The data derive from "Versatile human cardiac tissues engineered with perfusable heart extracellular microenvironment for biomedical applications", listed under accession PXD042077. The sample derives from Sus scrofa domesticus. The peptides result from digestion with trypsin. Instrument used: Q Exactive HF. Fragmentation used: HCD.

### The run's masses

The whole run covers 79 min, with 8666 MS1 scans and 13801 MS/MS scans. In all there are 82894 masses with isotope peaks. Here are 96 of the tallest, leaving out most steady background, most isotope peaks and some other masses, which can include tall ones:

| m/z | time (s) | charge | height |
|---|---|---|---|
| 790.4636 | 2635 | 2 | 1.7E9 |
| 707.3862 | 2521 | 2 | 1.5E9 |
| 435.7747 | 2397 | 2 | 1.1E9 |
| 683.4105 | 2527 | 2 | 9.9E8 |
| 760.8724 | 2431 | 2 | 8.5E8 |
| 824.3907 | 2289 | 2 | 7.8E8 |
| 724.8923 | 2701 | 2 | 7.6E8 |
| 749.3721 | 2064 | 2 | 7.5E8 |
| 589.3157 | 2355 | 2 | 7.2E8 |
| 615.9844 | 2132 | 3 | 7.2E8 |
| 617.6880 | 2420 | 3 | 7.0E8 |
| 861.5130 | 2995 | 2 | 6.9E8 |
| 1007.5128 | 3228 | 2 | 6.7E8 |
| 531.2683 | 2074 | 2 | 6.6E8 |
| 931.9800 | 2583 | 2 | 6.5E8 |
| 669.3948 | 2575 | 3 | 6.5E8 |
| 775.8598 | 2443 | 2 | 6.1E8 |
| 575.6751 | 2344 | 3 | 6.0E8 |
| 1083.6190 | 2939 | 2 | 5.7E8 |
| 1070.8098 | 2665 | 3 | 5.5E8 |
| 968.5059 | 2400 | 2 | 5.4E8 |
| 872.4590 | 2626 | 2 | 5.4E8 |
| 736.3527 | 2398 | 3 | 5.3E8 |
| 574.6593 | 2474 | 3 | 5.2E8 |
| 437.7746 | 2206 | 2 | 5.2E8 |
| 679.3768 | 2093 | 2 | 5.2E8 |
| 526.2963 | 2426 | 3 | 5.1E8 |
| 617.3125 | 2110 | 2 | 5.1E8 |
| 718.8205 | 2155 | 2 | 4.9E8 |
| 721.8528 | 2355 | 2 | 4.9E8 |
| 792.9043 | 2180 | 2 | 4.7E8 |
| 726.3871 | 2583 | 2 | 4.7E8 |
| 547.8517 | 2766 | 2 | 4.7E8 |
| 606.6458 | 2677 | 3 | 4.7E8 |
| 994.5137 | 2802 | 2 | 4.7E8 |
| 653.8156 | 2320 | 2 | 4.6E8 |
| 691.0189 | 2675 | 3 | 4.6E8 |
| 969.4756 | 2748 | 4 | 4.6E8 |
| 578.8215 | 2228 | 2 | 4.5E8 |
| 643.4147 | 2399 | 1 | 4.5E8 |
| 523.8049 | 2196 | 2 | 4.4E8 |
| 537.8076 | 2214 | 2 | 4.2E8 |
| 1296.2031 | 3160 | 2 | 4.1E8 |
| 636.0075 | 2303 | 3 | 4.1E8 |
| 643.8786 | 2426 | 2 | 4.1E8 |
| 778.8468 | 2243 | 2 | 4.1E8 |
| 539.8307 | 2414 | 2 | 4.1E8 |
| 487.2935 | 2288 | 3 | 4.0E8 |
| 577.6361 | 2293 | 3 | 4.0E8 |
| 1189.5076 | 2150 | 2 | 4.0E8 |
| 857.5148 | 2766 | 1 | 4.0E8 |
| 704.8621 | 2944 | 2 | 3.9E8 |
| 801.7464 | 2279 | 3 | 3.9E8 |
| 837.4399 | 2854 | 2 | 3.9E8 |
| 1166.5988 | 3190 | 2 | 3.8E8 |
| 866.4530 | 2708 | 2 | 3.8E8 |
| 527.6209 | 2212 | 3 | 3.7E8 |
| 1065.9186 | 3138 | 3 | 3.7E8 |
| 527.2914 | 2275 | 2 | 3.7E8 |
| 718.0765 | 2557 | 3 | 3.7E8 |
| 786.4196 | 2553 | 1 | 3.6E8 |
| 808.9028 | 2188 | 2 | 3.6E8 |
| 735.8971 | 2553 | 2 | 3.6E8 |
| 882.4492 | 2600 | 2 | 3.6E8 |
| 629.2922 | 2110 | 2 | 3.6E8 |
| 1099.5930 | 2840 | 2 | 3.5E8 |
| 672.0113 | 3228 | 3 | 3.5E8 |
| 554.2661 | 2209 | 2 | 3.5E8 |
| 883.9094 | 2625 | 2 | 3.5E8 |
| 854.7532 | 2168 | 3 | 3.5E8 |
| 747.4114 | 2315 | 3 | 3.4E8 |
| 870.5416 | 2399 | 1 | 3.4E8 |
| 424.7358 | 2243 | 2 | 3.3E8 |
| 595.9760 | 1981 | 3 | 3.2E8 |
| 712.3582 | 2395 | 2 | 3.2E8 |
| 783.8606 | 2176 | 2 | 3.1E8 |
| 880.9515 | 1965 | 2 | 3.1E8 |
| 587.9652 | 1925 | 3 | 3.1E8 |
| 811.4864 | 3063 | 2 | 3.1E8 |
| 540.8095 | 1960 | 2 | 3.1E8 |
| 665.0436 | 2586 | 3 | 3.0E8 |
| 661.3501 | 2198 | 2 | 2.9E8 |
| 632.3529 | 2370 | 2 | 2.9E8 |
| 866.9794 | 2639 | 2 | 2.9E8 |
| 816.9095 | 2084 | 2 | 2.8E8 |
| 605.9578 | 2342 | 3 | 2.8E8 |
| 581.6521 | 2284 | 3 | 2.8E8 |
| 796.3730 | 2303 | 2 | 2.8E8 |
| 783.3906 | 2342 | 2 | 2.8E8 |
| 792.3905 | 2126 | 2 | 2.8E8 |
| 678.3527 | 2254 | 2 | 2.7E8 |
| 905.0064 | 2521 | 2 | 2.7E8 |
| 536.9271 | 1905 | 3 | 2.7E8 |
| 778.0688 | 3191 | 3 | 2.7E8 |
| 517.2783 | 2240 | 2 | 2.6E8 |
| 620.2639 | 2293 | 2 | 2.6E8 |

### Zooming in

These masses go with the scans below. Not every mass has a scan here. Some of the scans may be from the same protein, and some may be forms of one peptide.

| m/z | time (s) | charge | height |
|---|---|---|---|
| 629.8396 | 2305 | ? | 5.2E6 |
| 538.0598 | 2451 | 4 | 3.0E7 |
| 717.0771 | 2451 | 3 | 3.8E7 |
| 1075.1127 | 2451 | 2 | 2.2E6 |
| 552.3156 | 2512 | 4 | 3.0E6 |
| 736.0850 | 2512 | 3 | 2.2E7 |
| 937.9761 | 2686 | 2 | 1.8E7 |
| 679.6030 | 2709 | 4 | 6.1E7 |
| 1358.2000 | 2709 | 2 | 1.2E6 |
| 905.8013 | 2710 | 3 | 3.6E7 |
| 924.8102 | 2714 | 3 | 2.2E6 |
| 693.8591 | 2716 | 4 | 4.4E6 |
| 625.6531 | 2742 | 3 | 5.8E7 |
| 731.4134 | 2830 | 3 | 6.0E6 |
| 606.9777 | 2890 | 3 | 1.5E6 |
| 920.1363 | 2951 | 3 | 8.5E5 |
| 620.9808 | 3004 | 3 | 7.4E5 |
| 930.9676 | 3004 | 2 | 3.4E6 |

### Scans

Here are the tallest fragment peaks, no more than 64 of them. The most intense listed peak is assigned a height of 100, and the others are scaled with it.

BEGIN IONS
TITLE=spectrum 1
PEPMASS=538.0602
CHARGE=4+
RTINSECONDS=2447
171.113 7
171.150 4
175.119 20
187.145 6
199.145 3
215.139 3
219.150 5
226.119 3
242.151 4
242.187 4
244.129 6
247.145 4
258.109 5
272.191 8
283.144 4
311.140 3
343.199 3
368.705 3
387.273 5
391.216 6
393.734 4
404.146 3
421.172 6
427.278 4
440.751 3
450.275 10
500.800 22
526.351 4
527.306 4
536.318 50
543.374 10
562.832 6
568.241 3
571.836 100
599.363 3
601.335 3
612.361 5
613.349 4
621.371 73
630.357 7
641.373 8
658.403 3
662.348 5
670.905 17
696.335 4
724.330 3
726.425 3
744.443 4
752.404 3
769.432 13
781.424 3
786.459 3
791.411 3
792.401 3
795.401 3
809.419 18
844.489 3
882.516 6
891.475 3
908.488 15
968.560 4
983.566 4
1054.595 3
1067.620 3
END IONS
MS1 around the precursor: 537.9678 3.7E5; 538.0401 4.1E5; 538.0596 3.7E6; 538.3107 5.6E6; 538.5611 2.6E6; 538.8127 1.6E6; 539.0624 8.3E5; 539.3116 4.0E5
Leading candidate: LKQEYFVVAATLQDVIRR
Estimated confidence: very strong
Protein: Alpha-1,4 glucan phosphorylase (A0A4X1V5I1)
Fragment annotation:
171.113: VA internal
171.150: VV-CO internal
175.119: y1+
187.145: TL-CO internal
199.145: VV internal
215.139: TL internal
219.150: FV-CO internal
226.119: AAT-H2O internal
242.151: LQ internal
242.187: b2+
244.129: AAT internal
247.145: FV internal
258.109: QE internal
272.191: y4++
283.144: YF-CO internal
311.140: YF internal
343.199: TLQ internal
393.734: y6++
421.172: QEY internal
427.278: y3-NH3+
450.275: y7++
500.800: y8++
526.351: y4-NH3+
536.318: y9++
543.374: y4+
562.832: y10-H2O++
568.241: QEYF internal
571.836: y10++
612.361: y11-H2O++
621.371: y11++
641.373: y5-NH3+
658.403: y5+
662.348: b5+
670.905: y12++
744.443: y13++
769.432: y6-NH3+
781.424: a6+
786.459: y6+
791.411: b6-H2O+
792.401: b6-NH3+
809.419: b6+
882.516: y7-NH3+
908.488: b7+
983.566: y8-NH3+
1054.595: y9-NH3+

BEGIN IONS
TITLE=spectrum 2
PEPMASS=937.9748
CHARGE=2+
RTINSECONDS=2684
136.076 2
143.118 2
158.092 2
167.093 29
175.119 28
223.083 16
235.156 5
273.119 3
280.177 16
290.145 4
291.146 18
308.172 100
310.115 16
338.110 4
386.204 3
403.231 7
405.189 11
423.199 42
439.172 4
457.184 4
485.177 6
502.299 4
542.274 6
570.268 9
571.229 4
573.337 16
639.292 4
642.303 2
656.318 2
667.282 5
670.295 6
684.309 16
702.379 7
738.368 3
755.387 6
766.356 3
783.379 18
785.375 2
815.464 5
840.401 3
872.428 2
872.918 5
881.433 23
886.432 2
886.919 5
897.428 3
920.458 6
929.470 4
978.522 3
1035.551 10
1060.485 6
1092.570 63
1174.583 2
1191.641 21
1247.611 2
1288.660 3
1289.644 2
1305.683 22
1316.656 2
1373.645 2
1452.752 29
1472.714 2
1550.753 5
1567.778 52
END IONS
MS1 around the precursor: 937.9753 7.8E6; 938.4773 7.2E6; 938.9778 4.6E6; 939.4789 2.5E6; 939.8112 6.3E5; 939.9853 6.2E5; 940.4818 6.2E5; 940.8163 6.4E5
Leading candidate: LH(cam)DFNVGGYIEAVLDR
Estimated confidence: moderate
Protein: Alpha-1,4 glucan phosphorylase (A0A4X1V5I1), if the peptide is right
Fragment annotation:
136.076: imm(Y)
158.092: y1-NH3+
175.119: y1+
273.119: y2-NH3+
280.177: a2+
290.145: y2+
308.172: b2+
310.115: H(cam)D internal
386.204: y3-NH3+
403.231: y3+
405.189: b3-H2O+
423.199: b3+
457.184: H(cam)DF internal
502.299: y4+
542.274: a4+
570.268: b4+
571.229: H(cam)DFN internal
573.337: y5+
656.318: a5+
667.282: b5-NH3+
684.309: b5+
702.379: y6+
755.387: a6+
766.356: b6-NH3+
783.379: b6+
815.464: y7+
840.401: b7+
872.428: y15-H2O++
872.918: y15-NH3++
881.433: y15++
897.428: b8+
929.470: precursor-NH3++
978.522: y8+
1035.551: y9+
1060.485: b9+
1092.570: y10+
1191.641: y11+
1288.660: y12-NH3+
1305.683: y12+
1373.645: b12+
1452.752: y13+
1472.714: b13+
1550.753: y14-NH3+
1567.778: y14+

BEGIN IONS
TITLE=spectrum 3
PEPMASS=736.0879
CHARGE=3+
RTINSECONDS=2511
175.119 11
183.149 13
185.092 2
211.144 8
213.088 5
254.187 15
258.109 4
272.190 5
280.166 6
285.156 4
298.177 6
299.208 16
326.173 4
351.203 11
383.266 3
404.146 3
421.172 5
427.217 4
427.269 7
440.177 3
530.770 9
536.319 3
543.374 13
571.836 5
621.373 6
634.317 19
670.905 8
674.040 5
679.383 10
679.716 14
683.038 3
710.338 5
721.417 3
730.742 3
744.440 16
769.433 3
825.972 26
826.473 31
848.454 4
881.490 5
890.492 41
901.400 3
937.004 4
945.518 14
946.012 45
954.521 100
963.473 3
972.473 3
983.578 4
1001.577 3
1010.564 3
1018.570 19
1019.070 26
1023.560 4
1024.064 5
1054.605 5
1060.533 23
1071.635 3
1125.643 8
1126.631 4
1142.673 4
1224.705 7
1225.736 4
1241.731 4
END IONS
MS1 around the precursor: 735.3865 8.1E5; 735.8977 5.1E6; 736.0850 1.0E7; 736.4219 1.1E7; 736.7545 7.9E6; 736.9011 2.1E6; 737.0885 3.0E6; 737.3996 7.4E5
Relative to scan 1, this peptide measures about 57.03 Da heavier. Recurring here: that scan's y1+, y4+, y4++, y9++, y10++, y11++, y12++ and y13++. Shifted by that mass: that scan's b2+ to 299.208.
Leading candidate: (cam)-LKQEYFVVAATLQDVIRR
Estimated confidence: strong
Protein: Alpha-1,4 glucan phosphorylase (A0A4X1V5I1)
Fragment annotation:
175.119: y1+
258.109: QE internal
272.190: y4++
299.208: b2+
421.172: QEY internal
427.269: b3+
536.319: y9++
543.374: y4+
571.836: y10++
621.373: y11++
670.905: y12++
679.383: y17+++
679.716: y17+++ M+1
744.440: y13++
769.433: y6-NH3+
825.972: y14++
826.473: y14++ M+1
881.490: y15-H2O++
890.492: y15++
945.518: y16-H2O++
946.012: y16-NH3++
954.521: y16++
1018.570: y17++
1019.070: y17++ M+1
1054.605: y9-NH3+
1071.635: y9+
1125.643: y10-NH3+
1142.673: y10+
1224.705: y11-NH3+
1241.731: y11+

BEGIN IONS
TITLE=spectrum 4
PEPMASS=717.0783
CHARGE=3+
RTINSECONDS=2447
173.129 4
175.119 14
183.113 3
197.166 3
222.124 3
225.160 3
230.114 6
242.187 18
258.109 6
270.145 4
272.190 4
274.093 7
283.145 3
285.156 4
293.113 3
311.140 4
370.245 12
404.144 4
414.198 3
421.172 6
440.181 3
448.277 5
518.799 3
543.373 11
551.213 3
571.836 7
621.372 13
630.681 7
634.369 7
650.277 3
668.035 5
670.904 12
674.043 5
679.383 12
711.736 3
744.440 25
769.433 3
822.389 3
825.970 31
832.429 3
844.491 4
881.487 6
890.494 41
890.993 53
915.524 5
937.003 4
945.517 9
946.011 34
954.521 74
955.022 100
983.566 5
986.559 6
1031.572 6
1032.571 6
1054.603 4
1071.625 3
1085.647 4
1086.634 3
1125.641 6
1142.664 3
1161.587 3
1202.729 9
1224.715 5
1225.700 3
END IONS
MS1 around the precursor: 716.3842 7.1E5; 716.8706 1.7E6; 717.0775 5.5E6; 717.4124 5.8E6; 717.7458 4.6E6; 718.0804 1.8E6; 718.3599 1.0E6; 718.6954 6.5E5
The same neutral mass as scan 1, at another charge and at about the same time. Recurring here: scan 1's b2+, y1+, y4+, y4++, y10++, y11++, y12++ and y13++.
Leading candidate: LKQEYFVVAATLQDVIRR
Estimated confidence: very strong
Protein: Alpha-1,4 glucan phosphorylase (A0A4X1V5I1)
Fragment annotation:
175.119: y1+
225.160: b2-NH3+
230.114: QE-CO internal
242.187: b2+
258.109: QE internal
272.190: y4++
283.145: YF-CO internal
293.113: EY internal
311.140: YF internal
370.245: b3+
421.172: QEY internal
440.181: EYF internal
543.373: y4+
571.836: y10++
621.372: y11++
670.904: y12++
679.383: y17+++
744.440: y13++
769.433: y6-NH3+
825.970: y14++
881.487: y15-H2O++
890.494: y15++
890.993: y15++ M+1
945.517: y16-H2O++
946.011: y16-NH3++
954.521: y16++
955.022: y16++ M+1
983.566: y8-NH3+
1054.603: y9-NH3+
1071.625: y9+
1125.641: y10-NH3+
1142.664: y10+
1224.715: y11-NH3+

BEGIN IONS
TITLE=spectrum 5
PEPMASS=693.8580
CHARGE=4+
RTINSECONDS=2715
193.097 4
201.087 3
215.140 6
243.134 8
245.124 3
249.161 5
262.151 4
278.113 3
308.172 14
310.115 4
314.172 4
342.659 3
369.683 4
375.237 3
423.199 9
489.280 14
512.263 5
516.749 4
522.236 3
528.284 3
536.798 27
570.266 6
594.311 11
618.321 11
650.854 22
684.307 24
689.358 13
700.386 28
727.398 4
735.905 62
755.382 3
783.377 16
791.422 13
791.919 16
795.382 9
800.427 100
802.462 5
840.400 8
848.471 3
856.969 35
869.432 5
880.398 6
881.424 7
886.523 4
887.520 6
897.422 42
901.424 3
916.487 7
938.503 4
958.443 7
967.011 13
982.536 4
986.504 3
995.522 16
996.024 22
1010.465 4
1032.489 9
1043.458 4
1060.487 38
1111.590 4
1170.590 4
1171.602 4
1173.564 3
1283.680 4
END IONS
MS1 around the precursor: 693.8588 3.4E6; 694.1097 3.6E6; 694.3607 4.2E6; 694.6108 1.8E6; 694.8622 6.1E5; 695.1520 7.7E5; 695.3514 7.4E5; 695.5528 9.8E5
Leading candidate: (cam)-LHDFNVGGYIEAVLDRNLAENISR
Estimated confidence: moderate
Protein: Alpha-1,4 glucan phosphorylase (A0A4X1V5I1), if the peptide is right
Fragment annotation:
201.087: EA internal
215.140: IE-CO internal
243.134: IE internal
245.124: y2-NH3+
262.151: y2+
278.113: GGY internal
308.172: b2+
314.172: IEA internal
342.659: b5++
375.237: y3+
423.199: b3+
489.280: y4+
522.236: b9-NH3++
528.284: y9-NH3++
536.798: y9++
570.266: b4+
594.311: y10++
618.321: y5+
650.854: y11++
684.307: b5+
689.358: y6+
700.386: y12++
727.398: y13-NH3++
735.905: y13++
755.382: a6+
783.377: b6+
791.422: y14-H2O++
791.919: y14-NH3++
800.427: y14++
840.400: b7+
856.969: y15++
869.432: a8+
880.398: b8-NH3+
897.422: b8+
916.487: y8+
938.503: y16++
967.011: y17++
995.522: y18++
996.024: y18++ M+1
1032.489: a9+
1043.458: b9-NH3+
1060.487: b9+
1170.590: y10-NH3+
1171.602: y10-NH3+ M+1
1173.564: b10+
1283.680: y11-NH3+

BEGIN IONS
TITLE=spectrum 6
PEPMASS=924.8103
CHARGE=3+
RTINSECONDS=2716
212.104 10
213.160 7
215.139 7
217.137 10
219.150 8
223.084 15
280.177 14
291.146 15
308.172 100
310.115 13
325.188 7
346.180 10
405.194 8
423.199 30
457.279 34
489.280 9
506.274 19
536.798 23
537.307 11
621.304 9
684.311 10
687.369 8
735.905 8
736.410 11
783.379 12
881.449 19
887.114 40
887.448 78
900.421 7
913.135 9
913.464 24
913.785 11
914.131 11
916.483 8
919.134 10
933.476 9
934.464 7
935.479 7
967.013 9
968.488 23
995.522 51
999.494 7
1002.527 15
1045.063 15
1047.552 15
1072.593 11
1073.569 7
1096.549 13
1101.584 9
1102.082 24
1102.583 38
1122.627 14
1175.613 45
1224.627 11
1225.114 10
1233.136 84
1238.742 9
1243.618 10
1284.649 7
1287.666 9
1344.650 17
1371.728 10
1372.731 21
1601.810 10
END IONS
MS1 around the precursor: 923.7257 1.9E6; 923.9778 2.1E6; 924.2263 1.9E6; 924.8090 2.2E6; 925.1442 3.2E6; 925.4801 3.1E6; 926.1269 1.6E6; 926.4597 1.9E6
Leading candidate: LH(cam)DFNVGGYIEAVLDRNLAENISR
Estimated confidence: very weak
Lower-ranked matches: (cam)-LHDFNVGGYIEAVLDRNLAENISR (very weak)
Protein: Alpha-1,4 glucan phosphorylase (A0A4X1V5I1), if the peptide is right
Fragment annotation (best match):
212.104: b3++
213.160: VL internal
280.177: a2+
308.172: b2+
310.115: H(cam)D internal
423.199: b3+
489.280: y4+
536.798: y9++
684.311: b5+
735.905: y13++
736.410: y13++ M+1
783.379: b6+
887.114: y23+++
887.448: y23+++ M+1
916.483: y8+
919.134: precursor-NH3+++
967.013: y17++
995.522: y18++
1045.063: y19++
1072.593: y9+
1102.082: y20++
1102.583: y20++ M+1
1175.613: y21++
1233.136: y22++

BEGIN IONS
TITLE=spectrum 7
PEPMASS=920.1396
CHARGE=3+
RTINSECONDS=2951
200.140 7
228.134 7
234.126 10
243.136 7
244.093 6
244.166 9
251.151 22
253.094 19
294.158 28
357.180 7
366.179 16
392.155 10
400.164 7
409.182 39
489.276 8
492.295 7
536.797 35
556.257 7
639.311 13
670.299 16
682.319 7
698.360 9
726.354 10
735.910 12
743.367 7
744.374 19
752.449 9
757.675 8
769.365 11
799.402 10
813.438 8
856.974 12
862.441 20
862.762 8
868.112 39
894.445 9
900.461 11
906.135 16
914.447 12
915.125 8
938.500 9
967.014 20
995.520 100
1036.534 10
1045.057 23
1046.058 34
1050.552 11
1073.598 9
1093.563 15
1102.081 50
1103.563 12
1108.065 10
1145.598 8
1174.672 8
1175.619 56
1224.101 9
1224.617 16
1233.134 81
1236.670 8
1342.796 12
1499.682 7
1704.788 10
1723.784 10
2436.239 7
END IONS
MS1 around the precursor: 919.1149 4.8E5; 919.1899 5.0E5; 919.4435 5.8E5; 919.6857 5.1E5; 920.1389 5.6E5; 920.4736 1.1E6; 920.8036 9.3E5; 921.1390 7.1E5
Leading candidate: (carb)-LHDFNVGGYIEAVLDRNLAENISR
Estimated confidence: weak
Protein: Alpha-1,4 glucan phosphorylase (A0A4X1V5I1), if the peptide is right
Fragment annotation:
200.140: NL-CO internal
228.134: NL internal
243.136: IE internal
244.093: EN internal
253.094: HD internal
294.158: b2+
357.180: ENI internal
400.164: HDF internal
409.182: b3+
489.276: y4+
536.797: y9++
556.257: b4+
670.299: b5+
735.910: y13++
769.365: b6+
856.974: y15++
868.112: y23+++
914.447: precursor-NH3+++
938.500: y16++
967.014: y17++
995.520: y18++
1036.534: y19-NH3++
1045.057: y19++
1093.563: y20-NH3++
1102.081: y20++
1175.619: y21++
1224.101: y22-H2O++
1224.617: y22-NH3++
1233.134: y22++

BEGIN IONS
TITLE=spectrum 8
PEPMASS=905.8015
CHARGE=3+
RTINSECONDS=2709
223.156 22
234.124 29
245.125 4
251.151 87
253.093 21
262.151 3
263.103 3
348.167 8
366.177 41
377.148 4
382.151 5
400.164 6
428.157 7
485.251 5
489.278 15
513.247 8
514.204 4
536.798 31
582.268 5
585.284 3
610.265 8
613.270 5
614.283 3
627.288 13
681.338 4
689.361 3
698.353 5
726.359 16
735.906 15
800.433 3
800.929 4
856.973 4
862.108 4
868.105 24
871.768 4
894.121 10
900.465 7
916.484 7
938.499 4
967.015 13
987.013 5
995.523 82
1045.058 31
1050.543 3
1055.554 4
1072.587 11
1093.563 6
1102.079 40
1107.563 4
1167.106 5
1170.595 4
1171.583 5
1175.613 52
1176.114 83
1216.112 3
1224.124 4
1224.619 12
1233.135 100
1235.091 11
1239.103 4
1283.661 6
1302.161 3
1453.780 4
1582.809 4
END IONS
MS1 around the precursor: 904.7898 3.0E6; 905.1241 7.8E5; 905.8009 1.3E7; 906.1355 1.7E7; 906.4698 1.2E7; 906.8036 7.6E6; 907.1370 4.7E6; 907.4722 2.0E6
Leading candidate: LHDFNVGGYIEAVLDRNLAENISR
Estimated confidence: very strong
Protein: Alpha-1,4 glucan phosphorylase (A0A4X1V5I1)
Fragment annotation:
223.156: a2+
245.125: y2-NH3+
251.151: b2+
253.093: HD internal
262.151: y2+
263.103: DF internal
348.167: b3-H2O+
366.177: b3+
377.148: DFN internal
400.164: HDF internal
485.251: a4+
489.278: y4+
513.247: b4+
514.204: HDFN internal
536.798: y9++
610.265: b5-NH3+
627.288: b5+
689.361: y6+
726.359: b6+
735.906: y13++
800.433: y14++
800.929: y14++ M+1
856.973: y15++
868.105: y23+++
900.465: b16++
916.484: y8+
938.499: y16++
967.015: y17++
987.013: y18-NH3++
995.523: y18++
1045.058: y19++
1055.554: y9-NH3+
1072.587: y9+
1093.563: y20-NH3++
1102.079: y20++
1167.106: y21-NH3++
1170.595: y10-NH3+
1175.613: y21++
1176.114: y21++ M+1
1224.124: y22-H2O++
1224.619: y22-NH3++
1233.135: y22++
1283.661: y11-NH3+
1453.780: y13-NH3+
1582.809: y14-NH3+

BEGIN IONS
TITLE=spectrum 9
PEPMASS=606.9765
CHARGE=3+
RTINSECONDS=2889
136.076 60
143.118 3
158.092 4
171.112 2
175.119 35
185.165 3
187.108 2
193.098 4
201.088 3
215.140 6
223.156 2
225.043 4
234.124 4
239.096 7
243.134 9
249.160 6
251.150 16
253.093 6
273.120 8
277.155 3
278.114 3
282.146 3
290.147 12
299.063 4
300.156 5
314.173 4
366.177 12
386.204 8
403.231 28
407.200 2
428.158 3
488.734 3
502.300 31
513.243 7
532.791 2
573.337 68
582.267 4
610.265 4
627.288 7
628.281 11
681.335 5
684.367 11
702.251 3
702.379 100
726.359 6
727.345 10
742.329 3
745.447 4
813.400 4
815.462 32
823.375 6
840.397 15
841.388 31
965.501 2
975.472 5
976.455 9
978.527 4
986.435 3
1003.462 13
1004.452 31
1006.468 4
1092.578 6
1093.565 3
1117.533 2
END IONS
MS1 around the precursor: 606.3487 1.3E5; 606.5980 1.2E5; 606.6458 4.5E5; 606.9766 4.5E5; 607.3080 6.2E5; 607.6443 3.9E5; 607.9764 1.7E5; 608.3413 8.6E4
Against scan 8, this peptide measures about 896.47 Da lighter. The peaks in common include that scan's b2+, b3+ and b4+.
Leading candidate: LHDFN(deam)VGGYIEAVLDR
Estimated confidence: moderate
Lower-ranked matches: LHDFNVGGYIEAVLDR with an M+1 precursor (very weak)
Protein: Alpha-1,4 glucan phosphorylase (A0A4X1V5I1)
Fragment annotation (best match):
136.076: imm(Y)
143.118: AV-CO internal
158.092: y1-NH3+
171.112: AV internal
175.119: y1+
201.088: EA internal
215.140: IE-CO internal
223.156: a2+
243.134: IE internal
249.160: YI-CO internal
251.150: b2+
253.093: HD internal
273.120: y2-NH3+
277.155: YI internal
278.114: GGY internal
282.146: EAV-H2O internal
290.147: y2+
300.156: EAV internal
314.173: IEA internal
366.177: b3+
386.204: y3-NH3+
403.231: y3+
502.300: y4+
513.243: b4+
573.337: y5+
610.265: b5-H2O+
628.281: b5+
684.367: y6-H2O+
702.379: y6+
727.345: b6+
815.462: y7+
823.375: b8-H2O+
841.388: b8+
976.455: a9+
978.527: y8+
986.435: b9-H2O+
1004.452: b9+
1092.578: y10+
1117.533: b10+

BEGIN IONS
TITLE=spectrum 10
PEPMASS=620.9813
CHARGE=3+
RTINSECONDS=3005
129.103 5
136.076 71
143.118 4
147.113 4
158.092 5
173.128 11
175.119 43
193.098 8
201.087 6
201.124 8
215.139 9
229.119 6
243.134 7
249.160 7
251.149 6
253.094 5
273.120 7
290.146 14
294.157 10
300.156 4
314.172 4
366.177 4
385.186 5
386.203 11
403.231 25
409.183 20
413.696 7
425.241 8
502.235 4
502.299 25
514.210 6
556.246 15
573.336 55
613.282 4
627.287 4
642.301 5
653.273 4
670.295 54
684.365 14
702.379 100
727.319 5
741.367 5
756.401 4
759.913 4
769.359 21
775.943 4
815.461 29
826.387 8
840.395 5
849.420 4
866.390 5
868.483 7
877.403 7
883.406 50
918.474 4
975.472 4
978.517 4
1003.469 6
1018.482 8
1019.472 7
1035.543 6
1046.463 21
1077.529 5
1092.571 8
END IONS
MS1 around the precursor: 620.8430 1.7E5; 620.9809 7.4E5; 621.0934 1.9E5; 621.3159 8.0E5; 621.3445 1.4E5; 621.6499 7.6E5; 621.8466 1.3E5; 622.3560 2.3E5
Leading candidate: (carb)-LHDFNVGGYIEAVLDR
Estimated confidence: strong
Protein: Alpha-1,4 glucan phosphorylase (A0A4X1V5I1)
Fragment annotation:
129.103: a1+
136.076: imm(Y)
158.092: y1-NH3+
175.119: y1+
201.087: EA internal
201.124: LD-CO internal
215.139: IE-CO internal
229.119: LD internal
243.134: IE internal
253.094: HD internal
273.120: y2-NH3+
290.146: y2+
294.157: b2+
300.156: EAV internal
314.172: IEA internal
385.186: b6++
386.203: y3-NH3+
403.231: y3+
409.183: b3+
413.696: b7++
502.299: y4+
556.246: b4+
573.336: y5+
642.301: a5+
653.273: b5-NH3+
670.295: b5+
684.365: y6-H2O+
702.379: y6+
741.367: a6+
769.359: b6+
815.461: y7+
826.387: b7+
883.406: b8+
978.517: y8+
1018.482: a9+
1035.543: y9+
1046.463: b9+
1092.571: y10+

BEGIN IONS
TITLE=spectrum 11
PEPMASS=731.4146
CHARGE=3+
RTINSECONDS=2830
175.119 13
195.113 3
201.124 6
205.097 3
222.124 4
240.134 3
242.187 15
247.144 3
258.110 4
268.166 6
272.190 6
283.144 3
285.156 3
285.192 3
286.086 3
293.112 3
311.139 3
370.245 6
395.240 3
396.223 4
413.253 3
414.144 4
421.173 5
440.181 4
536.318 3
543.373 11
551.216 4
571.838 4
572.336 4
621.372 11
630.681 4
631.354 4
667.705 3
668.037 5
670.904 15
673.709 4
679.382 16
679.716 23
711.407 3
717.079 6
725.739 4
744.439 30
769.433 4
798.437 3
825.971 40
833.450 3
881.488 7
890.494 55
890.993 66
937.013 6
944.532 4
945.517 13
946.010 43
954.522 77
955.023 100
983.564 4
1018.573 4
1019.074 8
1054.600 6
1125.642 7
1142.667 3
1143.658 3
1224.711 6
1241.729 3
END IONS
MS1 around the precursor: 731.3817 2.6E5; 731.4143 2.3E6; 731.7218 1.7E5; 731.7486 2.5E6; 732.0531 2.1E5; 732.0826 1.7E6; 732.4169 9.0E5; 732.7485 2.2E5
Compared with scan 3, this peptide measures about 14.02 Da lighter. Recurring here: scan 3's y11++, y12++, y13++, y14++, y15++, y16++, y17++ and y17+++. Moved by the same mass: scan 3's b2+ to 285.192, b3+ to 413.253.
Leading candidate: (carb)-LKQEYFVVAATLQDVIRR
Estimated confidence: strong
Protein: Alpha-1,4 glucan phosphorylase (A0A4X1V5I1)
Fragment annotation:
175.119: y1+
247.144: FV internal
258.110: QE internal
268.166: b2-NH3+
272.190: y4++
283.144: YF-CO internal
285.192: b2+
293.112: EY internal
311.139: YF internal
395.240: b3-H2O+
396.223: b3-NH3+
413.253: b3+
421.173: QEY internal
440.181: EYF internal
536.318: y9++
543.373: y4+
571.838: y10++
572.336: y10++ M+1
621.372: y11++
670.904: y12++
679.382: y17+++
679.716: y17+++ M+1
725.739: precursor-NH3+++
744.439: y13++
769.433: y6-NH3+
825.971: y14++
881.488: y15-H2O++
890.494: y15++
890.993: y15++ M+1
945.517: y16-H2O++
946.010: y16-NH3++
954.522: y16++
955.023: y16++ M+1
983.564: y8-NH3+
1018.573: y17++
1019.074: y17++ M+1
1054.600: y9-NH3+
1125.642: y10-NH3+
1142.667: y10+
1224.711: y11-NH3+
1241.729: y11+

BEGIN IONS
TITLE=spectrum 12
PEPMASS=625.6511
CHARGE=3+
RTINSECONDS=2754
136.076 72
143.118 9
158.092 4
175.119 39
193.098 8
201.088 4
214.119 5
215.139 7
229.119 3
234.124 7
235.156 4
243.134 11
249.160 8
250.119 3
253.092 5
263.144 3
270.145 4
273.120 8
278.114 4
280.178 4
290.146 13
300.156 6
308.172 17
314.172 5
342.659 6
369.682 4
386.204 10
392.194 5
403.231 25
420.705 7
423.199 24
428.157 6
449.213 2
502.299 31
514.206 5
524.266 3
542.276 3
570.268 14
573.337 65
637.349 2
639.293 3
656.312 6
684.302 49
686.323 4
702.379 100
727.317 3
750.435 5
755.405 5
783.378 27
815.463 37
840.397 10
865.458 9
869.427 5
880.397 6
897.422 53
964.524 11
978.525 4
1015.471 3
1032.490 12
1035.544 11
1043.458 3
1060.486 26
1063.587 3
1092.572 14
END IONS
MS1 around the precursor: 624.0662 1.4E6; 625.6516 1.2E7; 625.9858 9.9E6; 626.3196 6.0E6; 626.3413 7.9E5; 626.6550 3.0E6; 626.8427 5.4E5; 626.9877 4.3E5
Against scan 10, the neutral mass is about 14.01 Da heavier. The peaks in common include that scan's y3+, y4+, y5+, y6+, y7+, y8+, y9+ and y10+. Moved by the same mass, divided by the ion's charge: that scan's b2+ to 308.172, b3+ to 423.199, b4+ to 570.268, b6+ to 783.378, b6++ to 392.194.
Leading candidate: (cam)-LHDFNVGGYIEAVLDR
Estimated confidence: moderate
Lower-ranked matches: LH(cam)DFNVGGYIEAVLDR (very weak)
Protein: Alpha-1,4 glucan phosphorylase (A0A4X1V5I1), if the peptide is right
Fragment annotation (best match):
136.076: imm(Y)
143.118: a1+
158.092: y1-NH3+
175.119: y1+
201.088: EA internal
214.119: NV internal
215.139: IE-CO internal
229.119: LD internal
243.134: IE internal
253.092: HD internal
273.120: y2-NH3+
278.114: GGY internal
280.178: a2+
290.146: y2+
300.156: EAV internal
308.172: b2+
314.172: IEA internal
342.659: b5++
386.204: y3-NH3+
392.194: b6++
403.231: y3+
420.705: b7++
423.199: b3+
449.213: b8++
502.299: y4+
514.206: HDFN internal
542.276: a4+
570.268: b4+
573.337: y5+
702.379: y6+
783.378: b6+
815.463: y7+
840.397: b7+
869.427: a8+
880.397: b8-NH3+
897.422: b8+
978.525: y8+
1032.490: a9+
1035.544: y9+
1043.458: b9-NH3+
1060.486: b9+
1092.572: y10+

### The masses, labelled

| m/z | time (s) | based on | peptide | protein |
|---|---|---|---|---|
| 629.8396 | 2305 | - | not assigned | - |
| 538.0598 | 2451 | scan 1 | LKQEYFVVAATLQDVIRR | Alpha-1,4 glucan phosphorylase (A0A4X1V5I1) |
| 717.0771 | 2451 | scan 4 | LKQEYFVVAATLQDVIRR | Alpha-1,4 glucan phosphorylase (A0A4X1V5I1) |
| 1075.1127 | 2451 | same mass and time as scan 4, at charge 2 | LKQEYFVVAATLQDVIRR | Alpha-1,4 glucan phosphorylase (A0A4X1V5I1) |
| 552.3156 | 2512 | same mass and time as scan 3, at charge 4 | (cam)-LKQEYFVVAATLQDVIRR | Alpha-1,4 glucan phosphorylase (A0A4X1V5I1) |
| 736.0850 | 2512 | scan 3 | (cam)-LKQEYFVVAATLQDVIRR | Alpha-1,4 glucan phosphorylase (A0A4X1V5I1) |
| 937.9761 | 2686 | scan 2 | LH(cam)DFNVGGYIEAVLDR (uncertain) | Alpha-1,4 glucan phosphorylase (A0A4X1V5I1), if the peptide is right |
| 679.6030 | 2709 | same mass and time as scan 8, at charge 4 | LHDFNVGGYIEAVLDRNLAENISR | Alpha-1,4 glucan phosphorylase (A0A4X1V5I1) |
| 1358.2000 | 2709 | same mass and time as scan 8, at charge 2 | LHDFNVGGYIEAVLDRNLAENISR | Alpha-1,4 glucan phosphorylase (A0A4X1V5I1) |
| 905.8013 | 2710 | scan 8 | LHDFNVGGYIEAVLDRNLAENISR | Alpha-1,4 glucan phosphorylase (A0A4X1V5I1) |
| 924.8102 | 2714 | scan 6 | LH(cam)DFNVGGYIEAVLDRNLAENISR (only a guess) | Alpha-1,4 glucan phosphorylase (A0A4X1V5I1), if the peptide is right |
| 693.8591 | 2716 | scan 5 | (cam)-LHDFNVGGYIEAVLDRNLAENISR (uncertain) | Alpha-1,4 glucan phosphorylase (A0A4X1V5I1), if the peptide is right |
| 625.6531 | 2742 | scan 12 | (cam)-LHDFNVGGYIEAVLDR (uncertain) | Alpha-1,4 glucan phosphorylase (A0A4X1V5I1), if the peptide is right |
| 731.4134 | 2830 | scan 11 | (carb)-LKQEYFVVAATLQDVIRR | Alpha-1,4 glucan phosphorylase (A0A4X1V5I1) |
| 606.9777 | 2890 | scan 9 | LHDFN(deam)VGGYIEAVLDR (uncertain) | Alpha-1,4 glucan phosphorylase (A0A4X1V5I1) |
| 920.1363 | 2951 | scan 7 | (carb)-LHDFNVGGYIEAVLDRNLAENISR (only a guess) | Alpha-1,4 glucan phosphorylase (A0A4X1V5I1), if the peptide is right |
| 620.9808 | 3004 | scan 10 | (carb)-LHDFNVGGYIEAVLDR | Alpha-1,4 glucan phosphorylase (A0A4X1V5I1) |
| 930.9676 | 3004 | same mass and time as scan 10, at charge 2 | (carb)-LHDFNVGGYIEAVLDR | Alpha-1,4 glucan phosphorylase (A0A4X1V5I1) |

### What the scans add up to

- Scans 1, 3, 4, 8, 9, 10 and 11: 3 peptides of Alpha-1,4 glucan phosphorylase (A0A4X1V5I1). These scans cover residues 255-278 and 294-311 of its 843 residues. Scans 2, 5, 6, 7 and 12 may belong here too.